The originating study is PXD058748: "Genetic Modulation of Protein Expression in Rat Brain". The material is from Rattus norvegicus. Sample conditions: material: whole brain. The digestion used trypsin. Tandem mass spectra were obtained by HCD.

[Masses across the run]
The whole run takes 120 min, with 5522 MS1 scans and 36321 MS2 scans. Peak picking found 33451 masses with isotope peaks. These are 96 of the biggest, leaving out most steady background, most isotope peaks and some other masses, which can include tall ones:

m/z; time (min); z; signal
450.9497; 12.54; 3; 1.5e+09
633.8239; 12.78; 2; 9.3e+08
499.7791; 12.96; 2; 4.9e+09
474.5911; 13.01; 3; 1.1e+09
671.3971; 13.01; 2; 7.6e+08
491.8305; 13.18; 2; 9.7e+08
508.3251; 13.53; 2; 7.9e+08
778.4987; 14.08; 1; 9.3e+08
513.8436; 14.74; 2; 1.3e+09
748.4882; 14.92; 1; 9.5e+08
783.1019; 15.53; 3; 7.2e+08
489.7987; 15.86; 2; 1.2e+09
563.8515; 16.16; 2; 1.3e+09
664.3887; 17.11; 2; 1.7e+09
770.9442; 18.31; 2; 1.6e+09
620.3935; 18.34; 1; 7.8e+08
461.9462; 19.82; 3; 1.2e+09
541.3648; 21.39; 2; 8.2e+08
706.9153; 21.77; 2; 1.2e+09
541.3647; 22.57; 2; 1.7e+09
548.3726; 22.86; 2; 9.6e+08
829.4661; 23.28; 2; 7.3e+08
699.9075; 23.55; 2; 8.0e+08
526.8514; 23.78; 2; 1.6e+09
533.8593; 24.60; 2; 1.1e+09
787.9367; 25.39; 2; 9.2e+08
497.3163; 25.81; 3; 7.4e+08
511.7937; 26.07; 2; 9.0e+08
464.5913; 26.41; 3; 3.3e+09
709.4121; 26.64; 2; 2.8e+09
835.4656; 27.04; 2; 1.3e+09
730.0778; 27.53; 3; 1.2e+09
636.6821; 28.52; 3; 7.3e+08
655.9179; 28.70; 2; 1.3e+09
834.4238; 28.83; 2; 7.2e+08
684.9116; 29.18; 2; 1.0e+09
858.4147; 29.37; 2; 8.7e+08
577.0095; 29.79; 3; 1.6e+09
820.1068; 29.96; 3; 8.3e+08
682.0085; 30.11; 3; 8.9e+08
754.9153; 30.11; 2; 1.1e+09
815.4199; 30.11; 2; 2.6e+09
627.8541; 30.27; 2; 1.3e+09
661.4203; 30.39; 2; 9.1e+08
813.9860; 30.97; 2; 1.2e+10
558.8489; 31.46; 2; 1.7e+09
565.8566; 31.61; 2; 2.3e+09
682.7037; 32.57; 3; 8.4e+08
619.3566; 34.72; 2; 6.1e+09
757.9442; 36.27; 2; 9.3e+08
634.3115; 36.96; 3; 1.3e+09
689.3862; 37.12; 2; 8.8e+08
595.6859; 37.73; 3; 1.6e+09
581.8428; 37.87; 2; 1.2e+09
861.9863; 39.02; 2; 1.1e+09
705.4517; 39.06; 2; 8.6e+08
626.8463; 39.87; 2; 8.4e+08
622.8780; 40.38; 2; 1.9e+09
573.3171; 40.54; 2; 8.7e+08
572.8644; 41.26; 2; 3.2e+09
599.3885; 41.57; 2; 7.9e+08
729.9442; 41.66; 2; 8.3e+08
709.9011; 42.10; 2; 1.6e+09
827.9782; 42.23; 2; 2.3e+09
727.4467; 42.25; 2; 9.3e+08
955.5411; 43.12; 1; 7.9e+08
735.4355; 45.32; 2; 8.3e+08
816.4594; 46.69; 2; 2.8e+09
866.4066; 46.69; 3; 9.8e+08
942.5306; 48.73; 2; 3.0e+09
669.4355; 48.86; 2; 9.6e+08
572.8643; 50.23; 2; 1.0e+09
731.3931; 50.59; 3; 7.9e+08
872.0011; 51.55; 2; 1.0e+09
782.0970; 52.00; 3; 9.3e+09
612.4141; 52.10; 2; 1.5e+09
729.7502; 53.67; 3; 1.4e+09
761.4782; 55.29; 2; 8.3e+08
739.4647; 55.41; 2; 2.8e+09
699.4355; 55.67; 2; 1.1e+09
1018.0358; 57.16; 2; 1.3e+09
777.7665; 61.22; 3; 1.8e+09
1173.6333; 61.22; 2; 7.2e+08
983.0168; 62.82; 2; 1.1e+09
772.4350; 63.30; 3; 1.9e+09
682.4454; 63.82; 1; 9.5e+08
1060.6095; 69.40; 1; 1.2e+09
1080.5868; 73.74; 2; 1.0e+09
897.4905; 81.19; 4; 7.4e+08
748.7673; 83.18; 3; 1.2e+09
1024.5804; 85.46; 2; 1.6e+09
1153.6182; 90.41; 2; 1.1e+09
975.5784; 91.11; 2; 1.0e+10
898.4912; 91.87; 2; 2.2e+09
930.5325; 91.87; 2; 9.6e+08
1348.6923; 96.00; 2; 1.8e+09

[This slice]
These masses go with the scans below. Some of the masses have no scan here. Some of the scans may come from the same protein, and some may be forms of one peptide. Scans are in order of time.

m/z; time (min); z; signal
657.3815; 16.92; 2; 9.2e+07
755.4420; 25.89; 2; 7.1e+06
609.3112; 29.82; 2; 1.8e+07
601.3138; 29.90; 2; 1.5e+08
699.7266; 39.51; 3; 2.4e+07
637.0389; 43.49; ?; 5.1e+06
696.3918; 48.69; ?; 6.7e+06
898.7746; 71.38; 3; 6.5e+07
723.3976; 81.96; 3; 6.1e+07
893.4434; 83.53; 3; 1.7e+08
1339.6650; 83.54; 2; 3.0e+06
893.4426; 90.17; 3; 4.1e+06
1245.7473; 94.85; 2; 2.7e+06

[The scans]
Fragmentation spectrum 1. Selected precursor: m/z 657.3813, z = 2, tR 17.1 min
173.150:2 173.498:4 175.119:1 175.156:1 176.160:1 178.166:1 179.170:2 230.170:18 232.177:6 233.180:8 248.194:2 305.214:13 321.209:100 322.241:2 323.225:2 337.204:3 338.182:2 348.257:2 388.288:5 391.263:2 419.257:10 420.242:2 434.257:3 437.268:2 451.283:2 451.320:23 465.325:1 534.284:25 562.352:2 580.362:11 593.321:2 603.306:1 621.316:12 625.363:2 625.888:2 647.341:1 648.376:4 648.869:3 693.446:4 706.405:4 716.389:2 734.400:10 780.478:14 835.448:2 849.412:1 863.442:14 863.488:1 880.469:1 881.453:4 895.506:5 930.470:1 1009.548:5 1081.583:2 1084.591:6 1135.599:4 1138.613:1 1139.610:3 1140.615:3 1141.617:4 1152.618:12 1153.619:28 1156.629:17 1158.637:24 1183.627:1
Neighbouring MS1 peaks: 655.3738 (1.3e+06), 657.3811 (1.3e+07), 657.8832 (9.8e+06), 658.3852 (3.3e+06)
Leading candidate: (tmtpro)-GGDSLEK(tmtpro) - probable, 95%
Source protein: Similar to human chromosome 4 open reading frame 54 (C2h4orf54, A0A8I5XZX9)
Peaks accounted for:
173.150 2 unknown
173.498 4 unknown
175.119 1 unknown
175.156 1 unknown
176.160 1 unknown
178.166 1 unknown
179.170 2 unknown
230.170 18 unknown
232.177 6 unknown
233.180 8 unknown
248.194 2 unknown
305.214 13 whole tag
321.209 100 unknown
322.241 2 unknown
323.225 2 unknown
337.204 3 unknown
338.182 2 unknown
348.257 2 unknown
388.288 5 unknown
391.263 2 a(2)
419.257 10 b(2)
420.242 2 unknown
434.257 3 unknown
437.268 2 unknown
451.283 2 unknown
451.320 23 y(1)
465.325 1 unknown
534.284 25 b(3)
562.352 2 y(2)-H2O
580.362 11 y(2)
593.321 2 a(4)
603.306 1 b(4)-H2O
621.316 12 b(4)
625.363 2 unknown
625.888 2 unknown
647.341 1 unknown
648.376 4 p-H2O^2+
648.869 3 p-NH3^2+
693.446 4 y(3)
706.405 4 a(5)
716.389 2 b(5)-H2O
734.400 10 b(5)
780.478 14 y(4)
835.448 2 a(6)
849.412 1 unknown
863.442 14 b(6)
863.488 1 unknown
880.469 1 unknown
881.453 4 unknown
895.506 5 y(5)
930.470 1 unknown
1009.548 5 unknown
1081.583 2 unknown
1084.591 6 unknown
1135.599 4 unknown
1138.613 1 unknown
1139.610 3 unknown
1140.615 3 unknown
1141.617 4 unknown
1152.618 12 unknown
1153.619 28 unknown
1156.629 17 unknown
1158.637 24 unknown
1183.627 1 unknown

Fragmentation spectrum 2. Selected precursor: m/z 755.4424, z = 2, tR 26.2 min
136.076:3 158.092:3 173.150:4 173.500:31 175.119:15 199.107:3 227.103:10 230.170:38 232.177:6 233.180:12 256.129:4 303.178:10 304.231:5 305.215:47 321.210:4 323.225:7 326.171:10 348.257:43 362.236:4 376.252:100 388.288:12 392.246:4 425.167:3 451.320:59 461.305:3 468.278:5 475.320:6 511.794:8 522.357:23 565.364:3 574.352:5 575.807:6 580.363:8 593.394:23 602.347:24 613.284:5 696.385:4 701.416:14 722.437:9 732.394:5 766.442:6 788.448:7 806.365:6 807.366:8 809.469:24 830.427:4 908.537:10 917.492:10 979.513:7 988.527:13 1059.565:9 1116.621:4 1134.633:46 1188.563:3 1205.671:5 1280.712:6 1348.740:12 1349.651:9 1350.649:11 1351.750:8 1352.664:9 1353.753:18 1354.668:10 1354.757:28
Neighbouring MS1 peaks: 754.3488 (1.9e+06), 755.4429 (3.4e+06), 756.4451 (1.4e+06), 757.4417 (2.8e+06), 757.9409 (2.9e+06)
Leading candidate: (tmtpro)-APEVSEAAK(tmtpro) - secure, 99%
Source protein: Melanoma-associated antigen D1 (Maged2, A0A0G2K8U1)
Peaks accounted for:
136.076 3 unknown
158.092 3 unknown
173.150 4 unknown
173.500 31 unknown
175.119 15 unknown
199.107 3 internal PE-CO
227.103 10 internal PE
230.170 38 unknown
232.177 6 unknown
233.180 12 unknown
256.129 4 unknown
303.178 10 unknown
304.231 5 unknown
305.215 47 whole tag
321.210 4 unknown
323.225 7 unknown
326.171 10 internal PEV
348.257 43 a(1)
362.236 4 unknown
376.252 100 b(1)
388.288 12 unknown
392.246 4 unknown
425.167 3 unknown
451.320 59 y(1)
461.305 3 unknown
468.278 5 unknown
475.320 6 unknown
511.794 8 unknown
522.357 23 y(2)
565.364 3 unknown
574.352 5 a(3)
575.807 6 unknown
580.363 8 unknown
593.394 23 y(3)
602.347 24 b(3)
613.284 5 internal PEVSEA
696.385 4 unknown
701.416 14 b(4)
722.437 9 y(4)
732.394 5 unknown
766.442 6 unknown
788.448 7 b(5)
806.365 6 unknown
807.366 8 unknown
809.469 24 y(5)
830.427 4 unknown
908.537 10 y(6)
917.492 10 b(6)
979.513 7 unknown
988.527 13 b(7)
1059.565 9 b(8)
1116.621 4 y(8)-H2O
1134.633 46 y(8)
1188.563 3 unknown
1205.671 5 unknown
1280.712 6 unknown
1348.740 12 unknown
1349.651 9 unknown
1350.649 11 unknown
1351.750 8 unknown
1352.664 9 unknown
1353.753 18 unknown
1354.668 10 unknown
1354.757 28 unknown

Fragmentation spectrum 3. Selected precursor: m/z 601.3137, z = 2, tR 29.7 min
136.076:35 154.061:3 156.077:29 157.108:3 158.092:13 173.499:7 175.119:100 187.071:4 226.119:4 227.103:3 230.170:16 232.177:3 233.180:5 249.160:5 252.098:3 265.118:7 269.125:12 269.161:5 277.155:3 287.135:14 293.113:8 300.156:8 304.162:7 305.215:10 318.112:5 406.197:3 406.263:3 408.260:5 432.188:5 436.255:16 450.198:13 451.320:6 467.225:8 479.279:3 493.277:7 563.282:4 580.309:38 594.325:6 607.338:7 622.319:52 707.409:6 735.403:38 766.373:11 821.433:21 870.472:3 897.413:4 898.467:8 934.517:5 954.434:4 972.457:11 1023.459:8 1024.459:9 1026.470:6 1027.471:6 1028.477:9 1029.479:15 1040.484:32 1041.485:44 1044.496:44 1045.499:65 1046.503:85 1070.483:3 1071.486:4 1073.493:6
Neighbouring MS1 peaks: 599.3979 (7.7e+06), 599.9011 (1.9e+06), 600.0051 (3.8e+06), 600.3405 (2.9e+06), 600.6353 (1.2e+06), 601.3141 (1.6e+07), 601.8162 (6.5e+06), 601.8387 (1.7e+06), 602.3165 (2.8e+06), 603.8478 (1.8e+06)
Leading candidate: (tmtpro)-MGELYER - secure, 99%
Source protein: Neurofilament heavy polypeptide (Nefh, P16884)
Peaks accounted for:
136.076 35 imm Y
154.061 3 unknown
156.077 29 unknown
157.108 3 y(1)-H2O
158.092 13 y(1)-NH3
173.499 7 unknown
175.119 100 y(1)
187.071 4 internal GE
226.119 4 unknown
227.103 3 unknown
230.170 16 unknown
232.177 3 unknown
233.180 5 unknown
249.160 5 internal LY-CO
252.098 3 unknown
265.118 7 internal YE-CO
269.125 12 unknown
269.161 5 unknown
277.155 3 internal LY
287.135 14 y(2)-NH3
293.113 8 internal YE
300.156 8 internal GEL
304.162 7 y(2)
305.215 10 whole tag
318.112 5 unknown
406.197 3 internal ELY
406.263 3 unknown
408.260 5 a(1)
432.188 5 unknown
436.255 16 b(1)
450.198 13 y(3)-NH3
451.320 6 unknown
467.225 8 y(3)
479.279 3 unknown
493.277 7 b(2)
563.282 4 y(4)-NH3
580.309 38 y(4)
594.325 6 a(3)
607.338 7 unknown
622.319 52 b(3)
707.409 6 a(4)
735.403 38 b(4)
766.373 11 y(6)
821.433 21 unknown
870.472 3 a(5)
897.413 4 unknown
898.467 8 b(5)
934.517 5 unknown
954.434 4 unknown
972.457 11 unknown
1023.459 8 unknown
1024.459 9 unknown
1026.470 6 unknown
1027.471 6 unknown
1028.477 9 unknown
1029.479 15 unknown
1040.484 32 unknown
1041.485 44 unknown
1044.496 44 unknown
1045.499 65 unknown
1046.503 85 unknown
1070.483 3 unknown
1071.486 4 unknown
1073.493 6 unknown

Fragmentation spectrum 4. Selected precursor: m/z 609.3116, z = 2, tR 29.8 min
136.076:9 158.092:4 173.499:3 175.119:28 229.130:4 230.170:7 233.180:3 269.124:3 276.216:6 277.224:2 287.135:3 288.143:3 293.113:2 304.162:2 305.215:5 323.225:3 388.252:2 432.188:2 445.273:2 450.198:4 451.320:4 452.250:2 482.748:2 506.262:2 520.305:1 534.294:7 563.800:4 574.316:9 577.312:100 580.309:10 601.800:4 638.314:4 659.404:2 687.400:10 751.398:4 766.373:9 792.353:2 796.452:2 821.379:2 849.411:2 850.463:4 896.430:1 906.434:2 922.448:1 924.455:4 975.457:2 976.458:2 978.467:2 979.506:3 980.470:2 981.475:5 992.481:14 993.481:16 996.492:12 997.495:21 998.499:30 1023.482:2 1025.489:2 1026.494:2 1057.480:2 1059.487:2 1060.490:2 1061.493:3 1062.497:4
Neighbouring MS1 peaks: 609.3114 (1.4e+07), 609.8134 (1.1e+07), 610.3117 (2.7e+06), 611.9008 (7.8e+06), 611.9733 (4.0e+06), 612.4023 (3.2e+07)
Against scan 3, the neutral mass is about 16.00 Da heavier. The peaks in common include that scan's y(1), y(2), y(4) and y(6). Moved by the same mass: that scan's b(1) to 452.250, b(3) to 638.314, b(4) to 751.398.
Leading candidate: (tmtpro)-M(ox)GELYER - secure, 98%
Source protein: Neurofilament heavy polypeptide (Nefh, P16884)
Peaks accounted for:
136.076 9 imm Y
158.092 4 y(1)-NH3
173.499 3 unknown
175.119 28 y(1)
229.130 4 unknown
230.170 7 unknown
233.180 3 unknown
269.124 3 unknown
276.216 6 unknown
277.224 2 unknown
287.135 3 y(2)-NH3
288.143 3 unknown
293.113 2 unknown
304.162 2 y(2)
305.215 5 whole tag
323.225 3 unknown
388.252 2 unknown
432.188 2 unknown
445.273 2 b(2)-CH4SO
450.198 4 y(3)-NH3
451.320 4 unknown
452.250 2 b(1)
482.748 2 unknown
506.262 2 unknown
520.305 1 unknown
534.294 7 unknown
563.800 4 unknown
574.316 9 b(3)-CH4SO
577.312 100 p-CH4SO^2+
580.309 10 y(4)
601.800 4 unknown
638.314 4 b(3)
659.404 2 unknown
687.400 10 b(4)-CH4SO
751.398 4 b(4)
766.373 9 y(6)
792.353 2 unknown
796.452 2 unknown
821.379 2 unknown
849.411 2 unknown
850.463 4 b(5)-CH4SO
896.430 1 unknown
906.434 2 unknown
922.448 1 unknown
924.455 4 unknown
975.457 2 unknown
976.458 2 unknown
978.467 2 unknown
979.506 3 b(6)-CH4SO
980.470 2 unknown
981.475 5 unknown
992.481 14 unknown
993.481 16 unknown
996.492 12 unknown
997.495 21 unknown
998.499 30 unknown
1023.482 2 unknown
1025.489 2 b(6)-H2O
1026.494 2 b(6)-H2O isotope
1057.480 2 unknown
1059.487 2 unknown
1060.490 2 unknown
1061.493 3 unknown
1062.497 4 unknown

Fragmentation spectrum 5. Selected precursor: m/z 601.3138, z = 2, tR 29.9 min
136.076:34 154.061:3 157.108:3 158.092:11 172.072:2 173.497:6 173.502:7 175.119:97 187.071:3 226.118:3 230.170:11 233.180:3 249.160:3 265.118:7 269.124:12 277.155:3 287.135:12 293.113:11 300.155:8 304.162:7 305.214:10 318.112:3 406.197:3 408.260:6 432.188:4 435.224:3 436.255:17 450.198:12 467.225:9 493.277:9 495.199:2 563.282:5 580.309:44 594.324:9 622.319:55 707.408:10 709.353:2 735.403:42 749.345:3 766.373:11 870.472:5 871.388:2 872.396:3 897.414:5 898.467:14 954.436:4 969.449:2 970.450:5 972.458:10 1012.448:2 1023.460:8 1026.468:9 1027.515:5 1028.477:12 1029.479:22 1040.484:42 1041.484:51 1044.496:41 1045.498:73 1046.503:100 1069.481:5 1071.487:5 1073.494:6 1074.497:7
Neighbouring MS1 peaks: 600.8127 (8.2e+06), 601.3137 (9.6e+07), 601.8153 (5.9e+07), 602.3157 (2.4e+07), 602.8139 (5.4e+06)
The same precursor as scan 3 and at about the same time. The peaks in common include that scan's b(3), b(4), b(5), y(1), y(2), y(3), y(4) and y(6).
Leading candidate: (tmtpro)-MGELYER - secure, 99%
Source protein: Neurofilament heavy polypeptide (Nefh, P16884)
Peaks accounted for:
136.076 34 imm Y
154.061 3 unknown
157.108 3 y(1)-H2O
158.092 11 y(1)-NH3
172.072 2 unknown
173.497 6 unknown
173.502 7 unknown
175.119 97 y(1)
187.071 3 internal GE
226.118 3 unknown
230.170 11 unknown
233.180 3 unknown
249.160 3 internal LY-CO
265.118 7 internal YE-CO
269.124 12 unknown
277.155 3 internal LY
287.135 12 y(2)-NH3
293.113 11 internal YE
300.155 8 internal GEL
304.162 7 y(2)
305.214 10 whole tag
318.112 3 unknown
406.197 3 internal ELY
408.260 6 a(1)
432.188 4 unknown
435.224 3 unknown
436.255 17 b(1)
450.198 12 y(3)-NH3
467.225 9 y(3)
493.277 9 b(2)
495.199 2 unknown
563.282 5 y(4)-NH3
580.309 44 y(4)
594.324 9 a(3)
622.319 55 b(3)
707.408 10 a(4)
709.353 2 y(5)
735.403 42 b(4)
749.345 3 y(6)-NH3
766.373 11 y(6)
870.472 5 a(5)
871.388 2 unknown
872.396 3 unknown
897.414 5 unknown
898.467 14 b(5)
954.436 4 unknown
969.449 2 unknown
970.450 5 unknown
972.458 10 unknown
1012.448 2 unknown
1023.460 8 unknown
1026.468 9 unknown
1027.515 5 b(6)
1028.477 12 unknown
1029.479 22 unknown
1040.484 42 unknown
1041.484 51 unknown
1044.496 41 unknown
1045.498 73 unknown
1046.503 100 unknown
1069.481 5 unknown
1071.487 5 unknown
1073.494 6 unknown
1074.497 7 unknown

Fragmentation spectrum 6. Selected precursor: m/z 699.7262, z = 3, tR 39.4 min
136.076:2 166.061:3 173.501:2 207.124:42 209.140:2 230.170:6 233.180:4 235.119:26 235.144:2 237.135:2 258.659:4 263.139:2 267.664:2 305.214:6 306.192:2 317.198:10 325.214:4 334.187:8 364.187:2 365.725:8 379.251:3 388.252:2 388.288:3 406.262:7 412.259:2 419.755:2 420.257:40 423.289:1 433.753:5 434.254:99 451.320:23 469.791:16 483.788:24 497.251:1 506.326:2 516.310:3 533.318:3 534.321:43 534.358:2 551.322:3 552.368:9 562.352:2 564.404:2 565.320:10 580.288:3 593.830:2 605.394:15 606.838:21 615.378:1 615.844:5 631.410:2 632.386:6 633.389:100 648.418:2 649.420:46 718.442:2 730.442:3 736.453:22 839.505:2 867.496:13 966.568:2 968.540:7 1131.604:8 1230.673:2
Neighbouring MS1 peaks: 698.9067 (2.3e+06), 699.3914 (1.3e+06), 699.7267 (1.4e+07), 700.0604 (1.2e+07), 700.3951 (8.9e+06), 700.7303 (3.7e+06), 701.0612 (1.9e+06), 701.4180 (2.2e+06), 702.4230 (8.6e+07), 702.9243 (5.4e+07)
Leading candidate: (tmtpro)-TQVPHVYTMSPTK(tmtpro) - secure, 99%
Source protein: Ig gamma-1 chain C region (P20759)
Peaks accounted for:
136.076 2 imm Y
166.061 3 unknown
173.501 2 unknown
207.124 42 internal PH-CO
209.140 2 internal HV-CO
230.170 6 unknown
233.180 4 unknown
235.119 26 internal PH
235.144 2 internal VY-CO
237.135 2 internal HV
258.659 4 unknown
263.139 2 internal VY
267.664 2 unknown
305.214 6 whole tag
306.192 2 unknown
317.198 10 unknown
325.214 4 y(3)^2+
334.187 8 internal VPH
364.187 2 internal VYT
365.725 8 unknown
379.251 3 unknown
388.252 2 unknown
388.288 3 unknown
406.262 7 b(1)
412.259 2 unknown
419.755 2 unknown
420.257 40 unknown
423.289 1 unknown
433.753 5 unknown
434.254 99 b(5)^2+
451.320 23 y(1)
469.791 16 unknown
483.788 24 b(6)^2+
497.251 1 internal PHVY
506.326 2 a(2)
516.310 3 b(2)-H2O
533.318 3 unknown
534.321 43 b(2)
534.358 2 y(2)-H2O
551.322 3 unknown
552.368 9 y(2)
562.352 2 unknown
564.404 2 unknown
565.320 10 b(7)^2+
580.288 3 unknown
593.830 2 unknown
605.394 15 a(3)
606.838 21 b(8)-H2O^2+
615.378 1 b(3)-H2O
615.844 5 b(8)^2+
631.410 2 y(3)-H2O
632.386 6 unknown
633.389 100 b(3)
648.418 2 unknown
649.420 46 y(3)
718.442 2 y(4)-H2O
730.442 3 b(4)
736.453 22 y(4)
839.505 2 a(5)
867.496 13 b(5)
966.568 2 b(6)
968.540 7 y(6)
1131.604 8 y(7)
1230.673 2 b(8)

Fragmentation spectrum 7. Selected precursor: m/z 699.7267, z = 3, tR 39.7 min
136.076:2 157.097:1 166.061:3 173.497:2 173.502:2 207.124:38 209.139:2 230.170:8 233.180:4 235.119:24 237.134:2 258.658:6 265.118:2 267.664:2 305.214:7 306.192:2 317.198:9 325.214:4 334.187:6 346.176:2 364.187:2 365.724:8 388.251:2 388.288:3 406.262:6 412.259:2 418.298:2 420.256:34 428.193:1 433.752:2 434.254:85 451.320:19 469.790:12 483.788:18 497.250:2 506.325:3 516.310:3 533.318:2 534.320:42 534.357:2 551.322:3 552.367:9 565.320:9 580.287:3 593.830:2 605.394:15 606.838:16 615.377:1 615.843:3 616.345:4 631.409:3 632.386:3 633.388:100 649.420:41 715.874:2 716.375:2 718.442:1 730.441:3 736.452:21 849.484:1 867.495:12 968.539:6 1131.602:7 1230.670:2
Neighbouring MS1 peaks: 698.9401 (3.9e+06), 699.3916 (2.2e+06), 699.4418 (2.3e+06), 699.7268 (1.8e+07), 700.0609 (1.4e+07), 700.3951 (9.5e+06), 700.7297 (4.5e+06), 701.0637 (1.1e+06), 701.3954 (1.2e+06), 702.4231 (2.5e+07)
The same precursor as scan 6 and at about the same time. Shared peaks include that scan's b(8)^2+, y(1), y(2), y(3), y(3)^2+, y(4), y(6) and y(7).
Leading candidate: (tmtpro)-TQVPHVYTMSPTK(tmtpro) - secure, 99%
Source protein: Ig gamma-1 chain C region (P20759)
Peaks accounted for:
136.076 2 imm Y
157.097 1 unknown
166.061 3 unknown
173.497 2 unknown
173.502 2 unknown
207.124 38 internal PH-CO
209.139 2 internal HV-CO
230.170 8 unknown
233.180 4 unknown
235.119 24 internal PH
237.134 2 internal HV
258.658 6 unknown
265.118 2 internal YT
267.664 2 unknown
305.214 7 whole tag
306.192 2 unknown
317.198 9 unknown
325.214 4 y(3)^2+
334.187 6 internal VPH
346.176 2 internal VYT-H2O
364.187 2 internal VYT
365.724 8 unknown
388.251 2 unknown
388.288 3 unknown
406.262 6 b(1)
412.259 2 unknown
418.298 2 unknown
420.256 34 unknown
428.193 1 unknown
433.752 2 unknown
434.254 85 b(5)^2+
451.320 19 y(1)
469.790 12 unknown
483.788 18 b(6)^2+
497.250 2 internal PHVY
506.325 3 a(2)
516.310 3 b(2)-H2O
533.318 2 unknown
534.320 42 b(2)
534.357 2 y(2)-H2O
551.322 3 unknown
552.367 9 y(2)
565.320 9 b(7)^2+
580.287 3 unknown
593.830 2 unknown
605.394 15 a(3)
606.838 16 b(8)-H2O^2+
615.377 1 b(3)-H2O
615.843 3 b(8)^2+
616.345 4 b(8)^2+ isotope
631.409 3 y(3)-H2O
632.386 3 unknown
633.388 100 b(3)
649.420 41 y(3)
715.874 2 b(10)-H2O^2+
716.375 2 b(10)-H2O^2+ isotope
718.442 1 y(4)-H2O
730.441 3 b(4)
736.452 21 y(4)
849.484 1 b(5)-H2O
867.495 12 b(5)
968.539 6 y(6)
1131.602 7 y(7)
1230.670 2 b(8)

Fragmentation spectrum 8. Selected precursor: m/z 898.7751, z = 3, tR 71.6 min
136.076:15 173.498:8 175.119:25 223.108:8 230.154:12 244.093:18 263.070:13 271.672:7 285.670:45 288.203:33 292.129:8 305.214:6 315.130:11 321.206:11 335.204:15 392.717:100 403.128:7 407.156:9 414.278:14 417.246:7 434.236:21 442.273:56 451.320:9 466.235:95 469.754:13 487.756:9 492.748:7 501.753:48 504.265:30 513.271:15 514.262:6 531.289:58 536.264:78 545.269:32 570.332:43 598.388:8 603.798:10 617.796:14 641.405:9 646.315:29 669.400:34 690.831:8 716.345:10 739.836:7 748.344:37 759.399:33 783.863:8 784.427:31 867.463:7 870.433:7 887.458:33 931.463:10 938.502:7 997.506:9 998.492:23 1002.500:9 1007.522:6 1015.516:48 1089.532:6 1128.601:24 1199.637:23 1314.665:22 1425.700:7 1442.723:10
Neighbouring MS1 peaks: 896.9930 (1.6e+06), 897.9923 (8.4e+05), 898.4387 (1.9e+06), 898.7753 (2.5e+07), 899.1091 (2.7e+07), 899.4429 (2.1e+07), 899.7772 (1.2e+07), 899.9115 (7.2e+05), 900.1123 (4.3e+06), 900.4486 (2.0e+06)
Leading candidate: (tmtpro)-HQVDM(ox)ASYQDAIQQLDNELR - secure, 99%
Source protein: Neurofilament heavy polypeptide (Nefh, P16884)
Peaks accounted for:
136.076 15 imm Y
173.498 8 unknown
175.119 25 y(1)
223.108 8 unknown
230.154 12 unknown
244.093 18 internal QD
263.070 13 internal DM(ox)
271.672 7 unknown
285.670 45 b(2)^2+
288.203 33 y(2)
292.129 8 internal YQ
305.214 6 whole tag
315.130 11 internal QDA
321.206 11 unknown
335.204 15 b(3)^2+
392.717 100 b(4)^2+
403.128 7 unknown
407.156 9 internal YQD
414.278 14 a(1)
417.246 7 y(3)
434.236 21 unknown
442.273 56 b(1)
451.320 9 unknown
466.235 95 b(5)^2+
469.754 13 unknown
487.756 9 unknown
492.748 7 b(6)-H2O^2+
501.753 48 b(6)^2+
504.265 30 unknown
513.271 15 unknown
514.262 6 y(4)-NH3
531.289 58 y(4)
536.264 78 b(7)-H2O^2+
545.269 32 b(7)^2+
570.332 43 b(2)
598.388 8 unknown
603.798 10 unknown
617.796 14 b(8)-H2O^2+
641.405 9 a(3)
646.315 29 y(5)
669.400 34 b(3)
690.831 8 b(9)^2+
716.345 10 unknown
739.836 7 b(10)-NH3^2+
748.344 37 b(10)^2+
759.399 33 y(6)
783.863 8 b(11)^2+
784.427 31 b(4)
867.463 7 b(5)-CH4SO
870.433 7 y(7)-NH3
887.458 33 y(7)
931.463 10 b(5)
938.502 7 b(6)-CH4SO
997.506 9 y(8)-H2O
998.492 23 y(8)-NH3
1002.500 9 b(6)
1007.522 6 unknown
1015.516 48 y(8)
1089.532 6 b(7)
1128.601 24 y(9)
1199.637 23 y(10)
1314.665 22 y(11)
1425.700 7 y(12)-NH3
1442.723 10 y(12)

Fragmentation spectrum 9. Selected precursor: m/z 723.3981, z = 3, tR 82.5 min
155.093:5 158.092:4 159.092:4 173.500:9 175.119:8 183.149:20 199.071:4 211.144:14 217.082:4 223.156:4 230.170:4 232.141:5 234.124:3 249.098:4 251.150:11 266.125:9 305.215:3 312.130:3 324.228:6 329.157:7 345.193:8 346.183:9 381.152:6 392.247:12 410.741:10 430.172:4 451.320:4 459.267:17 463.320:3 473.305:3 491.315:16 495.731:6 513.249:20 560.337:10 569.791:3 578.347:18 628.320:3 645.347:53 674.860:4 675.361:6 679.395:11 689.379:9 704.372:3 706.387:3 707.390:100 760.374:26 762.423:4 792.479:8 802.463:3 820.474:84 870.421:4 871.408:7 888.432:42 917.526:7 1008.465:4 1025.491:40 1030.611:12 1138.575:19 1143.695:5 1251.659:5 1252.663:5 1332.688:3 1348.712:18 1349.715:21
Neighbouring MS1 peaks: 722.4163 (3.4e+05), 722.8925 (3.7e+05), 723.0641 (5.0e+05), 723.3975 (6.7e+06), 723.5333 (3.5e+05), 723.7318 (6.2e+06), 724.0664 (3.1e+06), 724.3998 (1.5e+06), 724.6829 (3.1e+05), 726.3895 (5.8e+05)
Leading candidate: (tmtpro)-SVSELPILHQDWLNGR - secure, 99%
Source protein: Ig gamma-1 chain C region (P20759)
Peaks accounted for:
155.093 5 unknown
158.092 4 y(1)-NH3
159.092 4 imm W
173.500 9 unknown
175.119 8 y(1)
183.149 20 internal LP-CO
199.071 4 internal SE-H2O
211.144 14 internal LP
217.082 4 internal SE
223.156 4 internal LH-CO
230.170 4 unknown
232.141 5 y(2)
234.124 3 unknown
249.098 4 unknown
251.150 11 internal LH
266.125 9 internal HQ
305.215 3 whole tag
312.130 3 unknown
324.228 6 internal LPI
329.157 7 y(3)-NH3
345.193 8 unknown
346.183 9 y(3)
381.152 6 internal HQD
392.247 12 b(1)
410.741 10 unknown
430.172 4 internal QDW
451.320 4 unknown
459.267 17 y(4)
463.320 3 a(2)
473.305 3 b(2)-H2O
491.315 16 b(2)
495.731 6 unknown
513.249 20 y(8)^2+
560.337 10 b(3)-H2O
569.791 3 y(9)^2+
578.347 18 b(3)
628.320 3 y(5)-NH3
645.347 53 y(5)
674.860 4 y(11)^2+
675.361 6 y(11)^2+ isotope
679.395 11 a(4)
689.379 9 b(4)-H2O
704.372 3 internal PILHQD
706.387 3 unknown
707.390 100 b(4)
760.374 26 y(6)
762.423 4 b(11)^2+
792.479 8 a(5)
802.463 3 b(5)-H2O
820.474 84 b(5)
870.421 4 y(7)-H2O
871.408 7 y(7)-NH3
888.432 42 y(7)
917.526 7 b(6)
1008.465 4 y(8)-NH3
1025.491 40 y(8)
1030.611 12 b(7)
1138.575 19 y(9)
1143.695 5 b(8)
1251.659 5 y(10)
1252.663 5 y(10) isotope
1332.688 3 unknown
1348.712 18 y(11)
1349.715 21 y(11) isotope

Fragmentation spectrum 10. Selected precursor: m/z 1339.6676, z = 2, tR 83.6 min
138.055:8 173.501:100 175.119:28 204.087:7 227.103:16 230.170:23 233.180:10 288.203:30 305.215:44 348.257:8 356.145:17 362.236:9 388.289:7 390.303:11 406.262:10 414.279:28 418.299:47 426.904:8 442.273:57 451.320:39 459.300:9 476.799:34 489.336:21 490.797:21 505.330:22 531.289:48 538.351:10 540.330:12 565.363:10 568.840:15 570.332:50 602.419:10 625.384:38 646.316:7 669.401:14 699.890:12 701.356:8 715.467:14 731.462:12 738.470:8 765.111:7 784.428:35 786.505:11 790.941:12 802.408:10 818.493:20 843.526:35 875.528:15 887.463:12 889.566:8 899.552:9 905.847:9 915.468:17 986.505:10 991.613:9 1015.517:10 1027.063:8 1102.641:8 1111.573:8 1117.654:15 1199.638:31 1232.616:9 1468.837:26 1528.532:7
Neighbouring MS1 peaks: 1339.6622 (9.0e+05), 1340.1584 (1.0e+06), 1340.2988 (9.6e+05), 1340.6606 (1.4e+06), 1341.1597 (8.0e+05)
Compared with scan 8, this peptide measures about 15.98 Da lighter. The peaks in common include that scan's b(4), y(1), y(2), y(4), y(5), y(7), y(8) and y(10). Moved by the same mass: that scan's b(5) to 915.468, b(6) to 986.505.
Leading candidate: (tmtpro)-HQVDMASYQDAIQQLDNELR - secure, 99%
Source protein: Neurofilament heavy polypeptide (Nefh, P16884)
Peaks accounted for:
138.055 8 unknown
173.501 100 unknown
175.119 28 y(1)
204.087 7 unknown
227.103 16 unknown
230.170 23 unknown
233.180 10 unknown
288.203 30 y(2)
305.215 44 whole tag
348.257 8 unknown
356.145 17 unknown
362.236 9 unknown
388.289 7 unknown
390.303 11 unknown
406.262 10 unknown
414.279 28 a(1)
418.299 47 unknown
426.904 8 unknown
442.273 57 b(1)
451.320 39 unknown
459.300 9 unknown
476.799 34 unknown
489.336 21 unknown
490.797 21 unknown
505.330 22 unknown
531.289 48 y(4)
538.351 10 unknown
540.330 12 unknown
565.363 10 unknown
568.840 15 unknown
570.332 50 b(2)
602.419 10 unknown
625.384 38 unknown
646.316 7 y(5)
669.401 14 b(3)
699.890 12 unknown
701.356 8 unknown
715.467 14 unknown
731.462 12 unknown
738.470 8 unknown
765.111 7 unknown
784.428 35 b(4)
786.505 11 unknown
790.941 12 unknown
802.408 10 unknown
818.493 20 unknown
843.526 35 unknown
875.528 15 unknown
887.463 12 y(7)
889.566 8 unknown
899.552 9 unknown
905.847 9 unknown
915.468 17 b(5)
986.505 10 b(6)
991.613 9 unknown
1015.517 10 y(8)
1027.063 8 unknown
1102.641 8 unknown
1111.573 8 y(9)-NH3
1117.654 15 unknown
1199.638 31 y(10)
1232.616 9 unknown
1468.837 26 unknown
1528.532 7 unknown

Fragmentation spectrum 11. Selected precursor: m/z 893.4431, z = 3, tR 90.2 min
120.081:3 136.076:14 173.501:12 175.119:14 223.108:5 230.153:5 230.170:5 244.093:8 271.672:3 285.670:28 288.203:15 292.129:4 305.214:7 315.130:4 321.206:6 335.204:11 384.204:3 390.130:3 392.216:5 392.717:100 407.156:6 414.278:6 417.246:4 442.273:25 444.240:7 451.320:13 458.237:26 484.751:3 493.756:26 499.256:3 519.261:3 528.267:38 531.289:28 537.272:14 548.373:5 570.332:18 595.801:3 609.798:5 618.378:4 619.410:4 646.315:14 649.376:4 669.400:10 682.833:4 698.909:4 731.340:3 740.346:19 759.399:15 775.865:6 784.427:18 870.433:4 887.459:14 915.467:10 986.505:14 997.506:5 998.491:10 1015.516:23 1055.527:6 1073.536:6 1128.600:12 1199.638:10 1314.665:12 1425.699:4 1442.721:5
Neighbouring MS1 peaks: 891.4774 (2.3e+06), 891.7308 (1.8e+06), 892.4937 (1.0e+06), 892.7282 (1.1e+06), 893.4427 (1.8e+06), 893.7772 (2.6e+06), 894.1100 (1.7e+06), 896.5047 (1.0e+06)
The same neutral mass as scan 10, in a different charge state, but 7 min later. The peaks in common include that scan's b(6), y(1), y(2), y(4), y(5), y(7), y(8) and y(10).
Leading candidate: (tmtpro)-HQVDMASYQDAIQQLDNELR - secure, 99%
Source protein: Neurofilament heavy polypeptide (Nefh, P16884)
Peaks accounted for:
120.081 3 unknown
136.076 14 imm Y
173.501 12 unknown
175.119 14 y(1)
223.108 5 unknown
230.153 5 unknown
230.170 5 unknown
244.093 8 internal QD
271.672 3 unknown
285.670 28 b(2)^2+
288.203 15 y(2)
292.129 4 internal YQ
305.214 7 whole tag
315.130 4 internal QDA
321.206 6 unknown
335.204 11 b(3)^2+
384.204 3 b(4)-NH3^2+
390.130 3 unknown
392.216 5 unknown
392.717 100 b(4)^2+
407.156 6 internal YQD
414.278 6 a(1)
417.246 4 y(3)
442.273 25 b(1)
444.240 7 unknown
451.320 13 unknown
458.237 26 b(5)^2+
484.751 3 b(6)-H2O^2+
493.756 26 b(6)^2+
499.256 3 y(8)-H2O^2+
519.261 3 unknown
528.267 38 b(7)-H2O^2+
531.289 28 y(4)
537.272 14 b(7)^2+
548.373 5 unknown
570.332 18 b(2)
595.801 3 unknown
609.798 5 b(8)-H2O^2+
618.378 4 unknown
619.410 4 unknown
646.315 14 y(5)
649.376 4 unknown
669.400 10 b(3)
682.833 4 b(9)^2+
698.909 4 unknown
731.340 3 b(10)-H2O^2+
740.346 19 b(10)^2+
759.399 15 y(6)
775.865 6 b(11)^2+
784.427 18 b(4)
870.433 4 y(7)-NH3
887.459 14 y(7)
915.467 10 b(5)
986.505 14 b(6)
997.506 5 y(8)-H2O
998.491 10 y(8)-NH3
1015.516 23 y(8)
1055.527 6 b(7)-H2O
1073.536 6 b(7)
1128.600 12 y(9)
1199.638 10 y(10)
1314.665 12 y(11)
1425.699 4 y(12)-NH3
1442.721 5 y(12)

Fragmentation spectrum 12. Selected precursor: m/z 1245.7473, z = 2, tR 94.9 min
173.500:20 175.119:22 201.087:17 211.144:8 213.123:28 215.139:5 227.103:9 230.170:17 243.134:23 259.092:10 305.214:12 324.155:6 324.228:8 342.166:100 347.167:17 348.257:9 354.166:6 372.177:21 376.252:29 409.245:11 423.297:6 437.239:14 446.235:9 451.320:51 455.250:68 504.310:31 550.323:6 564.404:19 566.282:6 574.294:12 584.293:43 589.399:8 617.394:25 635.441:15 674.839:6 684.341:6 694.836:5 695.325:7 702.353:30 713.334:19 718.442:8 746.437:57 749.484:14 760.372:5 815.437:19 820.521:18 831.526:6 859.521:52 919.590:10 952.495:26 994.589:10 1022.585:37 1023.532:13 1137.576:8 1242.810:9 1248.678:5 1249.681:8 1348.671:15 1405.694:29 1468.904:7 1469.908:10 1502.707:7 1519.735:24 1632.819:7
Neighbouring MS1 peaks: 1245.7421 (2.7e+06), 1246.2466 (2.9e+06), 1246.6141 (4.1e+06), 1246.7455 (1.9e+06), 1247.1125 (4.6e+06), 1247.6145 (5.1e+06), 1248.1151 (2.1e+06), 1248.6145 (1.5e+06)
Leading candidate: (tmtpro)-AQLELYPEPLLVANAIK(tmtpro) - secure, 99%
Source protein: Hyccin PI4KA lipid kinase complex subunit 1 (Hycc1, A0ABK0M1U5)
Peaks accounted for:
173.500 20 unknown
175.119 22 unknown
201.087 17 unknown
211.144 8 unknown
213.123 28 unknown
215.139 5 unknown
227.103 9 unknown
230.170 17 unknown
243.134 23 unknown
259.092 10 unknown
305.214 12 whole tag
324.155 6 internal PEP
324.228 8 internal PLL
342.166 100 unknown
347.167 17 unknown
348.257 9 a(1)
354.166 6 unknown
372.177 21 unknown
376.252 29 b(1)
409.245 11 unknown
423.297 6 internal PLLV
437.239 14 internal PEPL
446.235 9 unknown
451.320 51 y(1)
455.250 68 unknown
504.310 31 b(2)
550.323 6 internal PEPLL
564.404 19 y(2)
566.282 6 unknown
574.294 12 unknown
584.293 43 unknown
589.399 8 a(3)
617.394 25 b(3)
635.441 15 y(3)
674.839 6 unknown
684.341 6 unknown
694.836 5 unknown
695.325 7 unknown
702.353 30 unknown
713.334 19 unknown
718.442 8 a(4)
746.437 57 b(4)
749.484 14 y(4)
760.372 5 unknown
815.437 19 unknown
820.521 18 y(5)
831.526 6 a(5)
859.521 52 b(5)
919.590 10 y(6)
952.495 26 unknown
994.589 10 a(6)
1022.585 37 b(6)
1023.532 13 unknown
1137.576 8 unknown
1242.810 9 y(9)
1248.678 5 b(8)
1249.681 8 b(8) isotope
1348.671 15 unknown
1405.694 29 unknown
1468.904 7 y(11)
1469.908 10 y(11) isotope
1502.707 7 unknown
1519.735 24 unknown
1632.819 7 unknown

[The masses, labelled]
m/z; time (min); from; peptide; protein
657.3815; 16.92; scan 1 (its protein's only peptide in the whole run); (tmtpro)-GGDSLEK(tmtpro); C2h4orf54 (rests on one peptide)
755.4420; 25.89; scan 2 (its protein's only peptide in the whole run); (tmtpro)-APEVSEAAK(tmtpro); Maged2 (rests on one peptide)
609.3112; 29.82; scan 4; (tmtpro)-M(ox)GELYER; Nefh
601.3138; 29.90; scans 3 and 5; (tmtpro)-MGELYER; Nefh
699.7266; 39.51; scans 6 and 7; (tmtpro)-TQVPHVYTMSPTK(tmtpro); Ig gamma-1 chain C region (P20759)
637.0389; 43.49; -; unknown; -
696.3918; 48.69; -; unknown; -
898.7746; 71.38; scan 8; (tmtpro)-HQVDM(ox)ASYQDAIQQLDNELR; Nefh
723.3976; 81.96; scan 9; (tmtpro)-SVSELPILHQDWLNGR; Ig gamma-1 chain C region (P20759)
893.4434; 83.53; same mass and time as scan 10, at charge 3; (tmtpro)-HQVDMASYQDAIQQLDNELR; Nefh
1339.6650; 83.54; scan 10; (tmtpro)-HQVDMASYQDAIQQLDNELR; Nefh
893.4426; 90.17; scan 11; (tmtpro)-HQVDMASYQDAIQQLDNELR; Nefh
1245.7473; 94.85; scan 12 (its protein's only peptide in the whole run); (tmtpro)-AQLELYPEPLLVANAIK(tmtpro); Hycc1 (rests on one peptide)

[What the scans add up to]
- Scans 3, 4, 5, 8, 10 and 11: 2 peptides of Neurofilament heavy polypeptide (Nefh, P16884). These scans cover residues 138-144 and 349-368 of its 1072 residues.
- Scans 6, 7 and 9: 2 peptides of Ig gamma-1 chain C region (P20759). These scans cover residues 181-196 and 222-234 of its 326 residues.